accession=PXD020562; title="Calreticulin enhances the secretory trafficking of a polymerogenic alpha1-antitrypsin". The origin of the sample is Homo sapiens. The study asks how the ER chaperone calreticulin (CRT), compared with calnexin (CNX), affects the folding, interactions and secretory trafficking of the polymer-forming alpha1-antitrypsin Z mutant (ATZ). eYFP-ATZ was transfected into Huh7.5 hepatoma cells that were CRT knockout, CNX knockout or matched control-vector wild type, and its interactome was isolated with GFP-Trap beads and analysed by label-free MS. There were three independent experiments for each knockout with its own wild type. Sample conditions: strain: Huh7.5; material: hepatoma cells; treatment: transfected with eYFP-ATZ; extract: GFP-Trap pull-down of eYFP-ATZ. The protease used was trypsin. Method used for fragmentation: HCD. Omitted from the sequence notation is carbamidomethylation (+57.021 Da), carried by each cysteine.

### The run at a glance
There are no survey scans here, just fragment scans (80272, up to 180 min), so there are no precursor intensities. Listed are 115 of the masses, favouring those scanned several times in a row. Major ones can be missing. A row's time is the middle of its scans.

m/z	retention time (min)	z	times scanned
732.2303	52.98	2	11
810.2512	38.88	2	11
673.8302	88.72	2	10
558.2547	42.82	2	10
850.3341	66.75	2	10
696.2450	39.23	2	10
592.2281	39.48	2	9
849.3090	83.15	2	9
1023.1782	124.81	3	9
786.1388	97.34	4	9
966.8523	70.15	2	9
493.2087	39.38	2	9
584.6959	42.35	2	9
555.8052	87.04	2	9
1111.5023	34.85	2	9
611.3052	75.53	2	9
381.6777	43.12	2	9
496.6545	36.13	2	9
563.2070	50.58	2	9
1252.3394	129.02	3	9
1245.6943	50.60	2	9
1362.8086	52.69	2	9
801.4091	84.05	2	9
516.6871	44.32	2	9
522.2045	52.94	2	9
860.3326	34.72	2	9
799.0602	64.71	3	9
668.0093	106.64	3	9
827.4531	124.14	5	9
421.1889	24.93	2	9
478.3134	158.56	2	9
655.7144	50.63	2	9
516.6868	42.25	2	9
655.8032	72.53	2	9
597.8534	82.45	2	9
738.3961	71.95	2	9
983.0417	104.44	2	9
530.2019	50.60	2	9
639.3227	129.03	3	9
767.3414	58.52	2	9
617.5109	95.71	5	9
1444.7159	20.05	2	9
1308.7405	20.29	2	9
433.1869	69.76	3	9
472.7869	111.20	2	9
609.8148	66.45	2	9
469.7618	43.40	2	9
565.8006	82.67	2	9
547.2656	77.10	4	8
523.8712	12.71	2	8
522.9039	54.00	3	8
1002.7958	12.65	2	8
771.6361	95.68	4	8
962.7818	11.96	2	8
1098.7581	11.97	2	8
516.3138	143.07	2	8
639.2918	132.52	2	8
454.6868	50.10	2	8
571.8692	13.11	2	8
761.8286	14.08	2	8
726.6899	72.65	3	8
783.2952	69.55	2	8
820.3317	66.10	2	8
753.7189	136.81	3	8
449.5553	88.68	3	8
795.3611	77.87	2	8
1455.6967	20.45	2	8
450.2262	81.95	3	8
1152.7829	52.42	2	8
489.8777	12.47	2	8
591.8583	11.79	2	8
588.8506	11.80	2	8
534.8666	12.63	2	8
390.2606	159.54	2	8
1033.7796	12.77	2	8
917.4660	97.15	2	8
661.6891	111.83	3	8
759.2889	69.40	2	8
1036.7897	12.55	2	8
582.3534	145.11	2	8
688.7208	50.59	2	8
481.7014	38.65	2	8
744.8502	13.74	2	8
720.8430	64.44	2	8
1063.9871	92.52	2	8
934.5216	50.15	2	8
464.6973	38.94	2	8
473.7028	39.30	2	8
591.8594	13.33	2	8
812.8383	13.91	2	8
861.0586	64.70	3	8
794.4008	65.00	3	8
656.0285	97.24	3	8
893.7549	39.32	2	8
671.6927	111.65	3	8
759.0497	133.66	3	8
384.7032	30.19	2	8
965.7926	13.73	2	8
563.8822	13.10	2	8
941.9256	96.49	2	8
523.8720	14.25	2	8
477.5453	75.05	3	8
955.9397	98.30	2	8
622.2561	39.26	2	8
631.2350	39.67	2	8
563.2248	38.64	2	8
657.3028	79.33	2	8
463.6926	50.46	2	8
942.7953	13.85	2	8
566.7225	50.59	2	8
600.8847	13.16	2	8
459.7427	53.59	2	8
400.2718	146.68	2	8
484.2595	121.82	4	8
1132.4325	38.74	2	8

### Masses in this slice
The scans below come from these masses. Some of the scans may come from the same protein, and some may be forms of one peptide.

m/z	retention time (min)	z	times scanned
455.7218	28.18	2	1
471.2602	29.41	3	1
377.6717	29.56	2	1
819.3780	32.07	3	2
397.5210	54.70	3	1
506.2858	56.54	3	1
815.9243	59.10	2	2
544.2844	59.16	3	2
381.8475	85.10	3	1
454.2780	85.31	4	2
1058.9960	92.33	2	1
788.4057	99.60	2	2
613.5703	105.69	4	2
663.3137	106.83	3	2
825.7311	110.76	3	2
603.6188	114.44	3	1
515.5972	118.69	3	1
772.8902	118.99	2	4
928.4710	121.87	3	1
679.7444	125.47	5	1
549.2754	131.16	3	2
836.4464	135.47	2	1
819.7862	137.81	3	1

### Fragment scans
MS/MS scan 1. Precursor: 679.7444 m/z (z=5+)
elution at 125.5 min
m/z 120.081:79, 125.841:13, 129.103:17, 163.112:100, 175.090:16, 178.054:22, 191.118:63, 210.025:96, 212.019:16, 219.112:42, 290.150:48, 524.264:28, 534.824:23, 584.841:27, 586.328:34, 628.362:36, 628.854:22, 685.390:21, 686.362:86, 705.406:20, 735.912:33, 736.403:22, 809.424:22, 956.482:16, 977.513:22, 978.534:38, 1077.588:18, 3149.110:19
Matched peaks: 584.84 = y(11)^2 | 628.36 = y(12)^2 | 685.39 = y(13)^2 | 735.91 = y(14)^2 | 809.42 = y(15)^2 | 219.11 = b(2) | 290.15 = b(3) | 191.12 = a(2) | 120.08 = Imm-F
Ranked matches: {"AFAMIIDKLEEDINSSM(+15.99)TNSTAASRPPVTLR": "55%"}
From: Poly(rC)-binding protein 1 (PCBP1, Q15365), if the peptide is right

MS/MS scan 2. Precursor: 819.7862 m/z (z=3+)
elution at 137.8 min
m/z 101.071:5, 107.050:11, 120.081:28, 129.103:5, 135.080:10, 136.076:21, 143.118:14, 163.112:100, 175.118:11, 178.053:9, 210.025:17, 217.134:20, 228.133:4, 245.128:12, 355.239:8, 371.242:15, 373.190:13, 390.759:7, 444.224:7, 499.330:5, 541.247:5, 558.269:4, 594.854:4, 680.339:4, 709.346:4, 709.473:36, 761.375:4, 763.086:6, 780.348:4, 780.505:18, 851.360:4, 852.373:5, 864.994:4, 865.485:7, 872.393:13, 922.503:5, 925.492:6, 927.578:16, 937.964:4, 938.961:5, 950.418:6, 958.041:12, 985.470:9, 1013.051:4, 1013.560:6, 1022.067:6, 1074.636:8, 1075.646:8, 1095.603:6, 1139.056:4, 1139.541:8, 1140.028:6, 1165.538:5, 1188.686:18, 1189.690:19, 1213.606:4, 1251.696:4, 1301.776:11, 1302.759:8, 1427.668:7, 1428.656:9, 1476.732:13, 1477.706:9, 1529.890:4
Matched peaks: 175.12 = y(1) | 371.24 = y(3) | 499.33 = y(4) | 709.47 = y(6) | 355.24 = y(6)^2 | 780.51 = y(7) | 390.76 = y(7)^2 | 927.58 = y(8) | 1074.64 = y(9) | 1188.69 = y(10) | 594.85 = y(10)^2 | 1301.78 = y(11) | 1529.89 = y(13) | 864.99 = y(15)^2 | 922.50 = y(16)^2 | 958.04 = y(17)^2 | 1022.07 = y(18)^2 | 1095.60 = y(19)^2 | 1013.05 = y(18)-H2O^2 | 1013.56 = y(18)-NH3^2 | 1139.54 = b(11)-NH3 | 143.12 = a(2) | 373.19 = int PFQ | 444.22 = int PFQA | 101.07 = Imm-Q | 120.08 = Imm-F | 1075.65 = y(9)+i | 1189.69 = y(10)+i
Ranked matches: {"GLPFQAN(+0.98)AQDIINFFAPLKPVR": "70%", "GLPFQANAQ(+0.98)DIINFFAPLKPVR": "15%"}
Positional isomers that this scan does not fully resolve.
From: G-rich sequence factor 1 (GRSF1, Q12849)

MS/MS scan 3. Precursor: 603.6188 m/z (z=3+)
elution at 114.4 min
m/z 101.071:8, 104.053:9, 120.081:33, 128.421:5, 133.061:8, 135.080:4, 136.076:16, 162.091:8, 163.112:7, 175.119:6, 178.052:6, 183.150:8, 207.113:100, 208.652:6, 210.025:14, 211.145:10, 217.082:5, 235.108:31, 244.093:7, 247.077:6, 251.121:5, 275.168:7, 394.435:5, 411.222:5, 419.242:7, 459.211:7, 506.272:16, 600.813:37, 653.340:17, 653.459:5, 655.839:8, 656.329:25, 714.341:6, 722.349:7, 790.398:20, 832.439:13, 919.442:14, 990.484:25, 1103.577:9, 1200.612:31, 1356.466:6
Matched peaks: 175.12 = y(1) | 419.24 = y(3) | 506.27 = y(4) | 653.34 = y(5) | 790.40 = y(6) | 919.44 = y(7) | 990.48 = y(8) | 1103.58 = y(9) | 1200.61 = y(10) | 600.81 = y(10)^2 | 722.35 = y(12)^2 | 235.11 = b(2) | 655.84 = y(11)-H2O^2 | 656.33 = y(11)-NH3^2 | 207.11 = a(2) | 183.15 = int PL-CO | 211.15 = int PL | 244.09 = int DQ | 247.08 = int MD | 411.22 = int PLAE | 101.07 = Imm-Q | 104.05 = Imm-M | 120.08 = Imm-F
Ranked matches: {"SFMDQPLAEHFSPFR": "99%"}
From: S-phase kinase-associated protein 2 (SKP2, Q13309)

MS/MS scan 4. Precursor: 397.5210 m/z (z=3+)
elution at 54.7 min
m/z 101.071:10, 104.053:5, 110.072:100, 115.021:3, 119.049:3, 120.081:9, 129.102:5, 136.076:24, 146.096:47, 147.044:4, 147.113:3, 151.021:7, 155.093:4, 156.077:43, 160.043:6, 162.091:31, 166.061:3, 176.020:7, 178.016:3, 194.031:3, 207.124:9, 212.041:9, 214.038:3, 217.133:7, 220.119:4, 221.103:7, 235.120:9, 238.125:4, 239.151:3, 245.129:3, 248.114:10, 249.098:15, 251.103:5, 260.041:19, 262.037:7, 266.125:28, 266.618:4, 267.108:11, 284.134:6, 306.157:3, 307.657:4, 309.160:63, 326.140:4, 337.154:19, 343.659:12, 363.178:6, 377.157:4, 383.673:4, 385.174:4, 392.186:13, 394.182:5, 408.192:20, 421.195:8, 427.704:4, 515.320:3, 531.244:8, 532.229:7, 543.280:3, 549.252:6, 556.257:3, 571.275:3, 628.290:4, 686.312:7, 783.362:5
Matched peaks: 306.16 = y(2) | 628.29 = b(5) | 101.07 = a(1) | 104.05 = Imm-M
Ranked matches: {"QQEELEQMR": "40%"}
From: Centrosomal protein of 120 kDa (CEP120, Q8N960), if the peptide is right

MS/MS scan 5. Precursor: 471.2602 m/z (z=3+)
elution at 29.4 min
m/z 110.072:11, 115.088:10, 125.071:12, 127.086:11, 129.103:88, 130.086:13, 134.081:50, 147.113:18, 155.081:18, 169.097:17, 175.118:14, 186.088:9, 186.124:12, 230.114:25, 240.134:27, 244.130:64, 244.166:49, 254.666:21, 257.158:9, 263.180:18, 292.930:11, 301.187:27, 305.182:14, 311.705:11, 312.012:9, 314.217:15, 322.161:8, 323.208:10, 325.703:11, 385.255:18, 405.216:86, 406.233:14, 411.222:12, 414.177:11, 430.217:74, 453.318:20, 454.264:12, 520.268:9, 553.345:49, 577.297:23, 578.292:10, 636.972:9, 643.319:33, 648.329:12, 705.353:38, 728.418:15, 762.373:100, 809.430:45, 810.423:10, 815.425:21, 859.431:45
Matched peaks: 147.11 = y(1) | 305.18 = y(3) | 406.23 = y(4) | 520.27 = y(5) | 577.30 = y(6) | 648.33 = y(7) | 705.35 = y(8) | 762.37 = y(9) | 859.43 = y(10) | 430.22 = y(10)^2 | 186.12 = b(2) | 314.22 = b(3) | 553.35 = b(6) | 325.70 = b(7)^2 | 129.10 = y(1)-H2O | 130.09 = y(1)-NH3 | 169.10 = b(2)-NH3 | 186.09 = int GGA | 240.13 = int PAA
Ranked matches: {"KGKPAAPGGAGNTGTK": "99%"}
From: Cytoskeleton-associated protein 5 (CKAP5, Q14008)

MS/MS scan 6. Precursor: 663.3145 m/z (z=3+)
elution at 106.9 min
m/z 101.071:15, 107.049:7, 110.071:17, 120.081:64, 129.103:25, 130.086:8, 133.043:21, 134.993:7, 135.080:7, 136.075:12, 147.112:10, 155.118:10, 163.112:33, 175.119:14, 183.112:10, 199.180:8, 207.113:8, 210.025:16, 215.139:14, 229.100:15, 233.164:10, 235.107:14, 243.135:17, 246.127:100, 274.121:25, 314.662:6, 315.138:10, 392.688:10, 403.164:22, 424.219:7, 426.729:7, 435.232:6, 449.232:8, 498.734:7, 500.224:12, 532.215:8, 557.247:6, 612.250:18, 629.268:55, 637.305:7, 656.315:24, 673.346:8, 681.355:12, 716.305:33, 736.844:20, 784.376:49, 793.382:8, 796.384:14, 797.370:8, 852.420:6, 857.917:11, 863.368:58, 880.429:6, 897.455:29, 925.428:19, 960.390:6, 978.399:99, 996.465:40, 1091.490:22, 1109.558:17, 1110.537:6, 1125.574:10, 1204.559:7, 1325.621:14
Matched peaks: 147.11 = y(1) | 424.22 = y(3) | 681.36 = y(5) | 796.38 = y(6) | 925.43 = y(7) | 996.47 = y(8) | 498.73 = y(8)^2 | 1109.56 = y(9) | 1325.62 = y(11) | 736.84 = y(12)^2 | 793.38 = y(13)^2 | 857.92 = y(14)^2 | 274.12 = b(2) | 403.16 = b(3) | 129.10 = y(1)-H2O | 130.09 = y(1)-NH3 | 784.38 = y(13)-H2O^2 | 133.04 = a(1) | 246.13 = a(2) | 207.11 = int FS-CO | 215.14 = int LE-CO | 235.11 = int FS | 243.14 = int LE | 120.08 = Imm-F | 136.08 = Imm-Y
Ranked matches: {"CLELFSELAEDKENYK": "99%"}
From: Heat shock protein HSP 90-beta (HSP90AB1, P08238)

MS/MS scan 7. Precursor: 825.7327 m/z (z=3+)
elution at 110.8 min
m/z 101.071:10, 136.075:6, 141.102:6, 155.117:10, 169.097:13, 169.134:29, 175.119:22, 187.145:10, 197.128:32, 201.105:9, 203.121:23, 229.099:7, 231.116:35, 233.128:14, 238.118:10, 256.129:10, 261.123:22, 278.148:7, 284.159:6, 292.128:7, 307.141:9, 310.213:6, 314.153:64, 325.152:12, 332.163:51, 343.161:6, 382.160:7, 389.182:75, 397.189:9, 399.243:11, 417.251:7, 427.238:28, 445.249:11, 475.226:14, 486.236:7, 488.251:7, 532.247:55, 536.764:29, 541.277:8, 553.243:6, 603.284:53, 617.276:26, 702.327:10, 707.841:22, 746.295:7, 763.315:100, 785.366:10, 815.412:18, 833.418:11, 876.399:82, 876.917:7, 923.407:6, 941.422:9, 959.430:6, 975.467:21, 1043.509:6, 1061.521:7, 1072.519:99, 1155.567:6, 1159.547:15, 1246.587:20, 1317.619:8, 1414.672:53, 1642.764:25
Matched peaks: 175.12 = y(1) | 475.23 = y(4) | 238.12 = y(4)^2 | 532.25 = y(5) | 603.28 = y(6) | 763.32 = y(7) | 382.16 = y(7)^2 | 876.40 = y(8) | 975.47 = y(9) | 1072.52 = y(10) | 536.76 = y(10)^2 | 1159.55 = y(11) | 1246.59 = y(12) | 1317.62 = y(13) | 1414.67 = y(14) | 707.84 = y(14)^2 | 1642.76 = y(16) | 231.12 = b(2) | 332.16 = b(3) | 445.25 = b(4) | 833.42 = b(7) | 1061.52 = b(9) | 746.30 = y(7)-NH3 | 876.92 = y(17)-H2O^2 | 314.15 = b(3)-H2O | 427.24 = b(4)-H2O | 815.41 = b(7)-H2O | 1043.51 = b(9)-H2O | 203.12 = a(2) | 417.25 = a(4) | 141.10 = int PA-CO | 169.10 = int PA | 169.13 = int PV-CO | 197.13 = int PV | 201.11 = int PM-CO | 229.10 = int PM | 233.13 = int PY-CO | 256.13 = int PAS | 261.12 = int PY | 284.16 = int SPV | 292.13 = int YQ | 310.21 = int PVI | 343.16 = int PASS | 389.18 = int PYQ | 397.19 = int PMPA | 486.24 = int PYQP | 541.28 = int PVICA | 617.28 = int PYQPM | 101.07 = Imm-Q | 136.08 = Imm-Y
Ranked matches: {"VMTIPYQPMPASSPVICAGGQDR": "99%"}
From: Poly(rC)-binding protein 1 (PCBP1, Q15365)

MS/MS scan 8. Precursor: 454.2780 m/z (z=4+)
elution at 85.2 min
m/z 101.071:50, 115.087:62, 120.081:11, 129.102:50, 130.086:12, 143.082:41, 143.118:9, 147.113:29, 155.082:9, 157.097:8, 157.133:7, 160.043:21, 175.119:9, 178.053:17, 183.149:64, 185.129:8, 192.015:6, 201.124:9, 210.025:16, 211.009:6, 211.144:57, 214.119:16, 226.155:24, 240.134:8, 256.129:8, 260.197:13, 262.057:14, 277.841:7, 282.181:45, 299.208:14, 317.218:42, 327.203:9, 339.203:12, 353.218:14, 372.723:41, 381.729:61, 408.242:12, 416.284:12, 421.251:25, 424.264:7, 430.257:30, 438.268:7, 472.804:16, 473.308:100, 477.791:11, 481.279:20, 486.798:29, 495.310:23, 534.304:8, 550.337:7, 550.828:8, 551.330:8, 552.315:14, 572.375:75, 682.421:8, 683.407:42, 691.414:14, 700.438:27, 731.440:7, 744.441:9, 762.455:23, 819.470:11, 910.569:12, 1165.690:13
Matched peaks: no ion series assigned
Ranked matches: unassigned

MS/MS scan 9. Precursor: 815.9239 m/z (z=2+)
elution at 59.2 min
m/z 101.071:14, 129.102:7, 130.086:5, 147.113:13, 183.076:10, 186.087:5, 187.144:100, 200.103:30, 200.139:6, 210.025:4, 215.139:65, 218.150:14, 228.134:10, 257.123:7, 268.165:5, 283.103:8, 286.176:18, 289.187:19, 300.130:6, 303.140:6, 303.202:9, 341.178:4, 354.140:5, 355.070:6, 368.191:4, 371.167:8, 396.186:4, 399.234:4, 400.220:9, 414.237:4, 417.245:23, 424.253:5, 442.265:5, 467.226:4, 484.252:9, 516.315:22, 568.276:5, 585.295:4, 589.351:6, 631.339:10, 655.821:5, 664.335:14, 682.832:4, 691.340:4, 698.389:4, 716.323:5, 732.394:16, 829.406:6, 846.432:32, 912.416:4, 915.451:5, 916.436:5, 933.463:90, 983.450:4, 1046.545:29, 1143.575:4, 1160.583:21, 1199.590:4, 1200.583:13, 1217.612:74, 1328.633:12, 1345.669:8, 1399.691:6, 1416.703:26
Matched peaks: 147.11 = y(1) | 218.15 = y(2) | 289.19 = y(3) | 417.25 = y(4) | 516.32 = y(5) | 631.34 = y(6) | 732.39 = y(7) | 846.43 = y(8) | 933.46 = y(9) | 1046.55 = y(10) | 1160.58 = y(11) | 1217.61 = y(12) | 1345.67 = y(13) | 1416.70 = y(14) | 215.14 = b(2) | 286.18 = b(3) | 414.24 = b(4) | 585.30 = b(6) | 698.39 = b(7) | 129.10 = y(1)-H2O | 130.09 = y(1)-NH3 | 200.14 = y(2)-H2O | 399.23 = y(4)-H2O | 400.22 = y(4)-NH3 | 829.41 = y(8)-NH3 | 915.45 = y(9)-H2O | 916.44 = y(9)-NH3 | 1200.58 = y(12)-NH3 | 1328.63 = y(13)-NH3 | 664.34 = y(13)-H2O^2 | 1399.69 = y(14)-NH3 | 268.17 = b(3)-H2O | 568.28 = b(6)-NH3 | 187.14 = a(2) | 186.09 = int QG | 200.10 = int AQ | 228.13 = int NL | 257.12 = int AQG | 300.13 = int QGN | 371.17 = int AQGN | 101.07 = Imm-Q
Ranked matches: {"TIAQGNLSNTDVQAAK": "99%"}
From: Cytochrome b-c1 complex subunit 2, mitochondrial (UQCRC2, P22695)

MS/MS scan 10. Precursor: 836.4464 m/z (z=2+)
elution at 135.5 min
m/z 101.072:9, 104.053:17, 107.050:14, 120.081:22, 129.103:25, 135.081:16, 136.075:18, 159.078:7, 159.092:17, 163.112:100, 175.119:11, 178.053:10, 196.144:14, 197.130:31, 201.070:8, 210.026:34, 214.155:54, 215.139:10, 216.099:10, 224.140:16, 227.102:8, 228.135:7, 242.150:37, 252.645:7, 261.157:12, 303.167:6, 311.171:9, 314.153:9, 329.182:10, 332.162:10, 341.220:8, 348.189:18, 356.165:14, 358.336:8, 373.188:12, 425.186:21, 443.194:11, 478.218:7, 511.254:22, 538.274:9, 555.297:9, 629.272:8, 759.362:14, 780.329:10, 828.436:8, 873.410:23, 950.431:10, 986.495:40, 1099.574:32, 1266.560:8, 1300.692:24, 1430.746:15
Matched peaks: 261.16 = y(2) | 348.19 = y(3) | 511.25 = y(4) | 759.36 = y(6) | 873.41 = y(7) | 986.50 = y(8) | 1099.57 = y(9) | 1430.75 = y(12) | 242.15 = b(2) | 373.19 = b(3) | 129.10 = y(1)-H2O | 224.14 = b(2)-H2O | 356.17 = b(3)-NH3 | 443.19 = b(4)-NH3 | 555.30 = b(5)-H2O | 101.07 = a(1) | 214.16 = a(2) | 216.10 = int NT | 228.14 = int IN | 311.17 = int INT-H2O | 314.15 = int LMS-H2O | 329.18 = int INT | 332.16 = int LMS | 341.22 = int IIN | 104.05 = Imm-M | 120.08 = Imm-F | 136.08 = Imm-Y
Ranked matches: {"QLMSLIINTFYSNK": "99%"}
From: Heat shock protein HSP 90-beta (HSP90AB1, P08238) (or a close relative)

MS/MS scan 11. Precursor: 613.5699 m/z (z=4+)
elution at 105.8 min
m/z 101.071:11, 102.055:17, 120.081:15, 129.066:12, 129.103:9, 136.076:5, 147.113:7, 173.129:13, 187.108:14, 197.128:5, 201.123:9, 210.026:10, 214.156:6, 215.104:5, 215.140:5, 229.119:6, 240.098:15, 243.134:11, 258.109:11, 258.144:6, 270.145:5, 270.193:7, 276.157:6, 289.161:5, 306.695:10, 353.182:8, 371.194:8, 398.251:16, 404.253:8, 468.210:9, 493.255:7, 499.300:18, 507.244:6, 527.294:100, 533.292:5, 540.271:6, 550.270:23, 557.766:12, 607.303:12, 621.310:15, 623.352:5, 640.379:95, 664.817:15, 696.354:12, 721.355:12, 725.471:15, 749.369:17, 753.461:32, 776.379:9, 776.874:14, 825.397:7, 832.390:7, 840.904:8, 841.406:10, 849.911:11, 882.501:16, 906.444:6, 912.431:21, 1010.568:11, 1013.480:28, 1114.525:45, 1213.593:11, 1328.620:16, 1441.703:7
Matched peaks: 147.11 = y(1) | 276.16 = y(2) | 404.25 = y(3) | 533.29 = y(4) | 696.35 = y(5) | 825.40 = y(6) | 912.43 = y(7) | 1013.48 = y(8) | 507.24 = y(8)^2 | 1114.53 = y(9) | 557.77 = y(9)^2 | 1213.59 = y(10) | 607.30 = y(10)^2 | 1328.62 = y(11) | 664.82 = y(11)^2 | 1441.70 = y(12) | 721.36 = y(12)^2 | 849.91 = y(14)^2 | 906.44 = y(15)^2 | 270.19 = b(2) | 398.25 = b(3) | 527.29 = b(4) | 640.38 = b(5) | 753.46 = b(6) | 882.50 = b(7) | 1010.57 = b(8) | 129.10 = y(1)-H2O | 258.14 = y(2)-H2O | 776.38 = y(13)-H2O^2 | 776.87 = y(13)-NH3^2 | 840.90 = y(14)-H2O^2 | 623.35 = b(5)-NH3 | 499.30 = a(4) | 725.47 = a(6) | 187.11 = int DV-CO | 215.10 = int DV | 215.14 = int EI-CO | 229.12 = int LD | 240.10 = int QE-H2O | 243.13 = int EI | 258.11 = int QE | 353.18 = int IQE-H2O | 371.19 = int IQE | 101.07 = Imm-Q | 102.06 = Imm-E | 136.08 = Imm-Y | 841.41 = y(14)-H2O^2+i
Ranked matches: {"RIQEIIEQLDVTTSEYEKEK": "99%"}
From: 60 kDa heat shock protein, mitochondrial (HSPD1, P10809)
Likely interfering peptide: SISISVAGGGGGFGAAGGFGGR [z=3] - 201.12 = b(2) | 289.16 = y(3) | 493.26 = y(5) | 550.27 = y(6) | 621.31 = y(7) | 749.37 = y(9)

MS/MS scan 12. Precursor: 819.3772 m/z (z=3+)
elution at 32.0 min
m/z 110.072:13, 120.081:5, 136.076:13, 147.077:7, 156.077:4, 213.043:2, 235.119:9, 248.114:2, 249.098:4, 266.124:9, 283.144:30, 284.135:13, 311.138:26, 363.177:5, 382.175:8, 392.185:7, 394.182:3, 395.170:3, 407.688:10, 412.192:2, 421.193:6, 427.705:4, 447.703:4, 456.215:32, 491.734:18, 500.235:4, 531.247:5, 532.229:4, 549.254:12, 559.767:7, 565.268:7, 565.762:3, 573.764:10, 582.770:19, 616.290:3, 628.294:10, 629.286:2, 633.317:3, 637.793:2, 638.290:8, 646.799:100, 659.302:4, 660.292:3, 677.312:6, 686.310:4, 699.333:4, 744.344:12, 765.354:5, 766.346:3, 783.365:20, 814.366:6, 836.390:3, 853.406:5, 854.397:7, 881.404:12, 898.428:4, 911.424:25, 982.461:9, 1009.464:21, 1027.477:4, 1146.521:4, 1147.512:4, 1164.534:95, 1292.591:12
Matched peaks: no ion series assigned
Ranked matches: not identified

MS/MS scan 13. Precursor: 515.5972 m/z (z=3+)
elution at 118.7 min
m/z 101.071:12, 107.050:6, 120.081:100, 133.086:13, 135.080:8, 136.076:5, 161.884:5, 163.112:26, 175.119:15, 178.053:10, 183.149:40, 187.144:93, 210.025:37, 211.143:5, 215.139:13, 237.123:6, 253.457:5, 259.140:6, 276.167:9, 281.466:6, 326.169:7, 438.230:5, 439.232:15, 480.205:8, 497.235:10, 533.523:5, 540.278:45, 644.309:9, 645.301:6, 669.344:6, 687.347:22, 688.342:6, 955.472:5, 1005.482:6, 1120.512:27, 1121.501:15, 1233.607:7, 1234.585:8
Matched peaks: 175.12 = y(1) | 276.17 = y(2) | 439.23 = y(3) | 540.28 = y(4) | 687.35 = y(5) | 1005.48 = y(8) | 1120.51 = y(9) | 215.14 = b(2) | 259.14 = y(2)-NH3 | 187.14 = a(2) | 183.15 = int IP-CO | 211.14 = int IP | 326.17 = int PID | 497.24 = int PIDGN | 644.31 = int PIDGNF | 120.08 = Imm-F | 136.08 = Imm-Y
Ranked matches: {"TIPIDGNFFTYTR": "99%"}
From: Aldehyde dehydrogenase 1A1 (ALDH1A1, P00352)

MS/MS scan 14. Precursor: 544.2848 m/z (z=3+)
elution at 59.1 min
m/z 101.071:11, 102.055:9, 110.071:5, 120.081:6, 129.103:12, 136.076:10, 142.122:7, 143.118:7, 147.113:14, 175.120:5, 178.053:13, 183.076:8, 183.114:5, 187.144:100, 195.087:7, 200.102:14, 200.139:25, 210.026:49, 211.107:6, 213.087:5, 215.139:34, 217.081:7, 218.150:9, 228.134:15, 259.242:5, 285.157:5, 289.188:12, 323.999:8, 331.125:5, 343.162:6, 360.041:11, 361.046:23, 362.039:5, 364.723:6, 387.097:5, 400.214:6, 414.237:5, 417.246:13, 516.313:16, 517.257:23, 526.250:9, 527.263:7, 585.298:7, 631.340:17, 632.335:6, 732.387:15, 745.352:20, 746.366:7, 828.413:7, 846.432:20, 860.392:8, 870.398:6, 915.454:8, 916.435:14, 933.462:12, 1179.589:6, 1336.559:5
The same neutral mass as scan 9, in a different charge state and at about the same time. Recurring here: that scan's y(2), y(3), y(4), y(5), y(6), y(7), y(8) and y(9).
Matched peaks: 147.11 = y(1) | 218.15 = y(2) | 289.19 = y(3) | 417.25 = y(4) | 516.31 = y(5) | 631.34 = y(6) | 732.39 = y(7) | 846.43 = y(8) | 933.46 = y(9) | 215.14 = b(2) | 414.24 = b(4) | 585.30 = b(6) | 129.10 = y(1)-H2O | 200.14 = y(2)-H2O | 400.21 = y(4)-NH3 | 828.41 = y(8)-H2O | 915.45 = y(9)-H2O | 916.44 = y(9)-NH3 | 187.14 = a(2) | 200.10 = int AQ | 217.08 = int TD | 228.13 = int NL | 285.16 = int GNL | 331.13 = int NTD | 343.16 = int DVQ | 101.07 = Imm-Q
Ranked matches: {"TIAQGNLSNTDVQAAK": "99%"}
From: Cytochrome b-c1 complex subunit 2, mitochondrial (UQCRC2, P22695)

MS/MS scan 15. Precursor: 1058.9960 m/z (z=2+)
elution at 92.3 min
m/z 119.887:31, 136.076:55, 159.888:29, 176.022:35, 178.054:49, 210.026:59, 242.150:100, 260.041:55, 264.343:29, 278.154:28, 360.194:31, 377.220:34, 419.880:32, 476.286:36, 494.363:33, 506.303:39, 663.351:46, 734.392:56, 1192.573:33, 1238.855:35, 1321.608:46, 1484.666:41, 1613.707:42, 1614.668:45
Matched peaks: 278.15 = y(2) | 377.22 = y(3) | 663.35 = y(6) | 734.39 = y(7) | 1192.57 = y(11) | 1321.61 = y(12) | 1484.67 = y(13) | 1613.71 = y(14) | 242.15 = b(3) | 360.19 = y(3)-NH3 | 136.08 = Imm-Y
Ranked matches: {"GLAYVEYENESQASQAVMK": "99%"}
From: Spliceosome associated factor 3, U4/U6 recycling protein (SART3, Q15020)

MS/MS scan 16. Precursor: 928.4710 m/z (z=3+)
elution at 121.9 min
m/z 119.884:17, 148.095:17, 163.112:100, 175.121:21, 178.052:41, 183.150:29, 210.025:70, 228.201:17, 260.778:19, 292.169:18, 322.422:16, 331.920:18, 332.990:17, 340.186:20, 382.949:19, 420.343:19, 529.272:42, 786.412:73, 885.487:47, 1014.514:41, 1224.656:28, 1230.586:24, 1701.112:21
Matched peaks: 175.12 = y(1) | 529.27 = y(5) | 786.41 = y(8) | 885.49 = y(9) | 1014.51 = y(10) | 1224.66 = y(12) | 1230.59 = b(13) | 340.19 = int PIE
Ranked matches: {"GPVPSTSGISSEMLASGPIEVGSLPAGER isolated at M+1": "90%"}
From: Ubiquitin carboxyl-terminal hydrolase 19 (USP19, O94966)

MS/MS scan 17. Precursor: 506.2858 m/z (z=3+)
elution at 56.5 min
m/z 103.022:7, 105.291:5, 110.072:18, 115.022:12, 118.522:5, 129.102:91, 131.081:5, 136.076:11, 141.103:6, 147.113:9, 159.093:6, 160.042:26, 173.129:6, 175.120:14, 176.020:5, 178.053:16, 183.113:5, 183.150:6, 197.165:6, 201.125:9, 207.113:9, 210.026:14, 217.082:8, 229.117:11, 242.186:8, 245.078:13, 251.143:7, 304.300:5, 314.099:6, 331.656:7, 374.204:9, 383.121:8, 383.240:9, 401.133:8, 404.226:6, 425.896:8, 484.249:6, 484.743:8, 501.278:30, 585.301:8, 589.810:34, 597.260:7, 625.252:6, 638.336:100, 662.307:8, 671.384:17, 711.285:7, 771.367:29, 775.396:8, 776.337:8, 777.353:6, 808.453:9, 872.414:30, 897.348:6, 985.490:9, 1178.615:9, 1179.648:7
Matched peaks: 175.12 = y(1) | 404.23 = y(3) | 501.28 = y(4) | 251.14 = y(4)^2 | 671.38 = y(6) | 808.45 = y(7) | 484.74 = y(8)^2 | 1178.62 = y(10) | 589.81 = y(10)^2 | 638.34 = y(11)^2 | 425.90 = y(11)^3 | 242.19 = b(2) | 484.25 = y(4)-NH3 | 662.31 = int PPLCHG | 110.07 = Imm-H
Ranked matches: {"KLPPLCHGLPTQR": "99%"}
From: Thioredoxin-related transmembrane protein 2 (TMX2, Q9Y320)
Likely interfering peptide: IDESSLTGESDHVK [z=3] - 147.11 = y(1) | 229.12 = b(2) | 383.24 = y(3) | 585.30 = y(5) | 771.37 = y(7) | 872.41 = y(8)

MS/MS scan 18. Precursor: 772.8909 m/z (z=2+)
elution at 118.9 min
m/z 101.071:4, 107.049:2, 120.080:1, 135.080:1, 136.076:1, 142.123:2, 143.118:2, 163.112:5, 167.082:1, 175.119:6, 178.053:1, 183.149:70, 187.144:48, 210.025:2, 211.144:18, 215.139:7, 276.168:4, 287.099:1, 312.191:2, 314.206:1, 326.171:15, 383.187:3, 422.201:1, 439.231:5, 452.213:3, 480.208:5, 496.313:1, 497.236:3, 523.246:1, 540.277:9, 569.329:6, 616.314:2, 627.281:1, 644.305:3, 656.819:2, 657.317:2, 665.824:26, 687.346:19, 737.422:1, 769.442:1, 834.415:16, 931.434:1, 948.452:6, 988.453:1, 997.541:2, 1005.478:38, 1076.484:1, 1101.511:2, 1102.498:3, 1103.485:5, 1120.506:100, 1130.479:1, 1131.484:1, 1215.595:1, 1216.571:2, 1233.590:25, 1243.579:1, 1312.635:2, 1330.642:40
The same neutral mass as scan 13, in a different charge state and at about the same time. Recurring here: that scan's b(2), y(1), y(2), y(3), y(4), y(5), y(8) and y(9).
Matched peaks: 175.12 = y(1) | 276.17 = y(2) | 439.23 = y(3) | 540.28 = y(4) | 687.35 = y(5) | 834.42 = y(6) | 948.45 = y(7) | 1005.48 = y(8) | 1120.51 = y(9) | 1233.59 = y(10) | 1330.64 = y(11) | 665.82 = y(11)^2 | 215.14 = b(2) | 312.19 = b(3) | 422.20 = y(3)-NH3 | 523.25 = y(4)-NH3 | 931.43 = y(7)-NH3 | 988.45 = y(8)-NH3 | 1102.50 = y(9)-H2O | 1103.49 = y(9)-NH3 | 1216.57 = y(10)-NH3 | 1312.64 = y(11)-H2O | 656.82 = y(11)-H2O^2 | 657.32 = y(11)-NH3^2 | 187.14 = a(2) | 183.15 = int IP-CO | 211.14 = int IP | 287.10 = int DGN | 326.17 = int PID | 497.24 = int PIDGN | 644.31 = int PIDGNF | 120.08 = Imm-F | 136.08 = Imm-Y
Ranked matches: {"TIPIDGNFFTYTR": "99%"}
From: Aldehyde dehydrogenase 1A1 (ALDH1A1, P00352)

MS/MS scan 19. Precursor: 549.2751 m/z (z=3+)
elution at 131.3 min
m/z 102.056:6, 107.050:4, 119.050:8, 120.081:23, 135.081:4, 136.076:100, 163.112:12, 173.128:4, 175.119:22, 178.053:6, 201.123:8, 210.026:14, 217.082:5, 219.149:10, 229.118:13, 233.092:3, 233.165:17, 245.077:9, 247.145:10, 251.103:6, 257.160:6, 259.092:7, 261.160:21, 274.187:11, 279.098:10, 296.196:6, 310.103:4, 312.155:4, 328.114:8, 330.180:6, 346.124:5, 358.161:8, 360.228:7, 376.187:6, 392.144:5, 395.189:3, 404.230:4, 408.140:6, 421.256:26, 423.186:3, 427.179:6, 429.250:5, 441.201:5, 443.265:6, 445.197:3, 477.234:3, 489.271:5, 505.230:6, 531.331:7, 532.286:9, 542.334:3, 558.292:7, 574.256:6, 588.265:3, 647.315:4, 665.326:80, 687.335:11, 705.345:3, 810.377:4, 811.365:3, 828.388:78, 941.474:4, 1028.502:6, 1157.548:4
Matched peaks: 175.12 = y(1) | 274.19 = y(2) | 421.26 = y(3) | 665.33 = y(5) | 828.39 = y(6) | 941.47 = y(7) | 1028.50 = y(8) | 1157.55 = y(9) | 261.16 = b(2) | 360.23 = b(3) | 489.27 = b(4) | 705.35 = b(6) | 257.16 = y(2)-NH3 | 404.23 = y(3)-NH3 | 532.29 = y(4)-H2O | 647.32 = y(5)-H2O | 810.38 = y(6)-H2O | 811.37 = y(6)-NH3 | 687.34 = b(6)-H2O | 233.17 = a(2) | 173.13 = int SI-CO | 201.12 = int SI | 217.08 = int ES | 219.15 = int FV-CO | 229.12 = int VE | 245.08 = int DE | 247.15 = int FV | 251.10 = int YD-CO | 259.09 = int EE | 279.10 = int YD | 328.11 = int EES-H2O | 346.12 = int EES | 358.16 = int VEE | 376.19 = int FVE | 392.14 = int DEF | 408.14 = int YDE | 505.23 = int FVEE | 102.06 = Imm-E | 120.08 = Imm-F | 136.08 = Imm-Y
Ranked matches: {"IFVEESIYDEFVR": "99%"}
From: Aldehyde dehydrogenase 1A1 (ALDH1A1, P00352)

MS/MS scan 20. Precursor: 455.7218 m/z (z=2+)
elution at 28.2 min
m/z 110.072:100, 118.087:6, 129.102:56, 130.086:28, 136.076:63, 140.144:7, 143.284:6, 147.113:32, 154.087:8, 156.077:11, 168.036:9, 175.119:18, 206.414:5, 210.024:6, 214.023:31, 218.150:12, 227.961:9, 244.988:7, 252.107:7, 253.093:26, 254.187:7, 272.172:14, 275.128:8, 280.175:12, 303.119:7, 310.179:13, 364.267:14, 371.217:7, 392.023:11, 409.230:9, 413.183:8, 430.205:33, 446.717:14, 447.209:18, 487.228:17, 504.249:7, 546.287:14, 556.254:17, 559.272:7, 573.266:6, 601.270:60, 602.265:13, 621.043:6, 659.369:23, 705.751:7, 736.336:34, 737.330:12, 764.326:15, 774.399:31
Matched peaks: 147.11 = y(1) | 310.18 = y(2) | 430.21 = b(4) | 487.23 = b(5) | 601.27 = b(6) | 764.33 = b(7) | 129.10 = y(1)-H2O | 130.09 = y(1)-NH3 | 413.18 = b(4)-NH3 | 736.34 = a(7) | 446.72 = p-H2O^2 | 447.21 = p-NH3^2 | 136.08 = Imm-Y
Ranked matches: {"RTGDGNYK": "95%"}
From: Stearoyl-CoA desaturase (SCD, O00767)

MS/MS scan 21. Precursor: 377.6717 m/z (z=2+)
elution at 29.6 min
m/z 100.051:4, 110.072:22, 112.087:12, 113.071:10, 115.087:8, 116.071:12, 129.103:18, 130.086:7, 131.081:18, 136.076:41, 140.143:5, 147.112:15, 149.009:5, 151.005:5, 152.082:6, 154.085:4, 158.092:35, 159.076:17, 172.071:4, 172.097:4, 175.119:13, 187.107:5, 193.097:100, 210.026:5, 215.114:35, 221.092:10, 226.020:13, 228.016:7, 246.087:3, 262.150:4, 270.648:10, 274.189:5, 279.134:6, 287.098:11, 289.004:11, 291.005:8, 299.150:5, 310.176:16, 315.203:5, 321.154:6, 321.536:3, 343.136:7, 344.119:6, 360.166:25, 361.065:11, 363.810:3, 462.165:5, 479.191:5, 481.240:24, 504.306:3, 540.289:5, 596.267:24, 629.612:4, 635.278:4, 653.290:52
Matched peaks: 147.11 = y(1) | 310.18 = y(2) | 481.24 = y(4) | 596.27 = y(5) | 653.29 = y(6) | 159.08 = b(2) | 129.10 = y(1)-H2O | 130.09 = y(1)-NH3 | 635.28 = y(6)-H2O | 131.08 = a(2) | 287.10 = int DGN | 344.12 = int GDGN | 136.08 = Imm-Y
Ranked matches: {"TGDGNYK": "95%"}
From: Stearoyl-CoA desaturase (SCD, O00767)

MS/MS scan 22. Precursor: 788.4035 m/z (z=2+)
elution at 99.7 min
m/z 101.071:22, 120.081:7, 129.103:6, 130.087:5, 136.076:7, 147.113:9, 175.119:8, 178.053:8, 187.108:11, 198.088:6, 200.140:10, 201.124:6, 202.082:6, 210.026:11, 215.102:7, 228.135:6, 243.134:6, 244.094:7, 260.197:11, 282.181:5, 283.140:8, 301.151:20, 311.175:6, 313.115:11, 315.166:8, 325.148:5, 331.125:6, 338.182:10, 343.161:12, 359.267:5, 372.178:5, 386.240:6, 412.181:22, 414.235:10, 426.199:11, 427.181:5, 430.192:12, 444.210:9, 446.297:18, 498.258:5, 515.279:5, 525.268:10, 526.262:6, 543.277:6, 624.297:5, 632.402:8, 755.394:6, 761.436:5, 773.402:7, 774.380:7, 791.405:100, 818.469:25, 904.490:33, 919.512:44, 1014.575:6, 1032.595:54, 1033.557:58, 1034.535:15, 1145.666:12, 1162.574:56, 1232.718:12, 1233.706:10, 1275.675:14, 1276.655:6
Matched peaks: 175.12 = y(1) | 338.18 = y(2) | 791.41 = y(6) | 904.49 = y(7) | 1162.57 = y(9) | 187.11 = b(2) | 301.15 = b(3) | 414.24 = b(4) | 543.28 = b(5) | 773.40 = y(6)-H2O | 774.38 = y(6)-NH3 | 283.14 = b(3)-H2O | 525.27 = b(5)-H2O | 386.24 = a(4) | 515.28 = a(5) | 315.17 = int SNL | 372.18 = int LEE | 444.21 = int SNLE | 136.08 = Imm-Y
Ranked matches: {"VSNLEELPLNEYR": "99%"}
From: Ferroptosis suppressor protein 1 (AIFM2, Q9BRQ8)
Likely interfering peptide: VDQSILTGESVSVIK [z=2] - 147.11 = y(1) | 215.10 = b(2) | 260.20 = y(2) | 343.16 = b(3) | 359.27 = y(3) | 430.19 = b(4) | 446.30 = y(4) | 632.40 = y(6) | 761.44 = y(7) | 919.51 = y(9) | 1032.60 = y(10) | 1232.72 = y(12)

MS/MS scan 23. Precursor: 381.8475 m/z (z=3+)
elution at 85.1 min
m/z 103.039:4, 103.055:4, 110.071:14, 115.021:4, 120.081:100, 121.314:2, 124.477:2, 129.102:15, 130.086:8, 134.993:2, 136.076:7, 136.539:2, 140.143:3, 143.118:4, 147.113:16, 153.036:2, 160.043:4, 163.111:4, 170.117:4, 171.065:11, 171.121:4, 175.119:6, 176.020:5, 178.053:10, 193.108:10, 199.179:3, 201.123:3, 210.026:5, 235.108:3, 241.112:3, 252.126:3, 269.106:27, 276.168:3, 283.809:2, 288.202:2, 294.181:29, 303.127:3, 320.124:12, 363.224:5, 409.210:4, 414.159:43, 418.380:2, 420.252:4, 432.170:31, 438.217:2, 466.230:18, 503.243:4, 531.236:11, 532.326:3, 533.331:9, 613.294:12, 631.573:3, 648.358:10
Matched peaks: 147.11 = y(1) | 294.18 = y(2) | 409.21 = y(3) | 466.23 = y(4) | 613.29 = y(5) | 438.22 = y(7)^2 | 269.11 = b(2) | 432.17 = b(3) | 531.24 = b(4) | 129.10 = y(1)-H2O | 130.09 = y(1)-NH3 | 276.17 = y(2)-H2O | 414.16 = b(3)-H2O | 241.11 = a(2) | 503.24 = a(4) | 320.12 = int FGD | 110.07 = Imm-H | 120.08 = Imm-F | 136.08 = Imm-Y
Ranked matches: {"HMYVFGDFK": "99%"}
From: Endoplasmic reticulum resident protein 44 (ERP44, Q9BS26)

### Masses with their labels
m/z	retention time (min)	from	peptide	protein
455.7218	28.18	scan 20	RTGDGNYK	SCD
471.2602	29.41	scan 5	KGKPAAPGGAGNTGTK	CKAP5
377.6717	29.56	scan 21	TGDGNYK	SCD
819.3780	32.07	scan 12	unknown	-
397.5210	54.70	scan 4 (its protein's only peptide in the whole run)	QQEELEQMR (only a guess)	CEP120, if the peptide is right (rests on one peptide)
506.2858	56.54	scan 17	KLPPLCHGLPTQR	TMX2
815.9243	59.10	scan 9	TIAQGNLSNTDVQAAK	UQCRC2
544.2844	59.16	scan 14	TIAQGNLSNTDVQAAK	UQCRC2
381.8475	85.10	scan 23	HMYVFGDFK	ERP44
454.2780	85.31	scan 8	unknown	-
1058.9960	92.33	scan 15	GLAYVEYENESQASQAVMK	SART3
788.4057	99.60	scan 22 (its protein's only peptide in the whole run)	VSNLEELPLNEYR	AIFM2 (rests on one peptide)
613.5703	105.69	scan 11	RIQEIIEQLDVTTSEYEKEK	HSPD1
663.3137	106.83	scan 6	CLELFSELAEDKENYK	HSP90AB1
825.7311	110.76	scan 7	VMTIPYQPMPASSPVICAGGQDR	PCBP1
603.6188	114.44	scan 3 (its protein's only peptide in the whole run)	SFMDQPLAEHFSPFR	SKP2 (rests on one peptide)
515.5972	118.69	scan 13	TIPIDGNFFTYTR	ALDH1A1
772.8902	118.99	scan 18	TIPIDGNFFTYTR	ALDH1A1
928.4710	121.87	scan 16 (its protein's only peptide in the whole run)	GPVPSTSGISSEMLASGPIEVGSLPAGER isolated at M+1	USP19 (rests on one peptide)
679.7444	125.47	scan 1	AFAMIIDKLEEDINSSM(+15.99)TNSTAASRPPVTLR (uncertain)	PCBP1, if the peptide is right
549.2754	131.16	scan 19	IFVEESIYDEFVR	ALDH1A1
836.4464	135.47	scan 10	QLMSLIINTFYSNK	HSP90AB1 (or a close relative)
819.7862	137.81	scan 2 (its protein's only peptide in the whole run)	GLPFQAN(+0.98)AQDIINFFAPLKPVR (site uncertain)	GRSF1 (rests on one peptide)

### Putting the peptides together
- Scans 6 and 10: 2 peptides of Heat shock protein HSP 90-beta (HSP90AB1, P08238). These scans cover residues 23-36 and 412-427 of its 724 residues. 1 of the peptides could also come from a close relative.
- Scans 13, 18 and 19: 2 peptides of Aldehyde dehydrogenase 1A1 (ALDH1A1, P00352). These scans cover residues 144-156 and 309-321 of its 501 residues.
- Scans 20 and 21: 2 peptides of Stearoyl-CoA desaturase (SCD, O00767). These scans cover residues 350-357 of its 359 residues.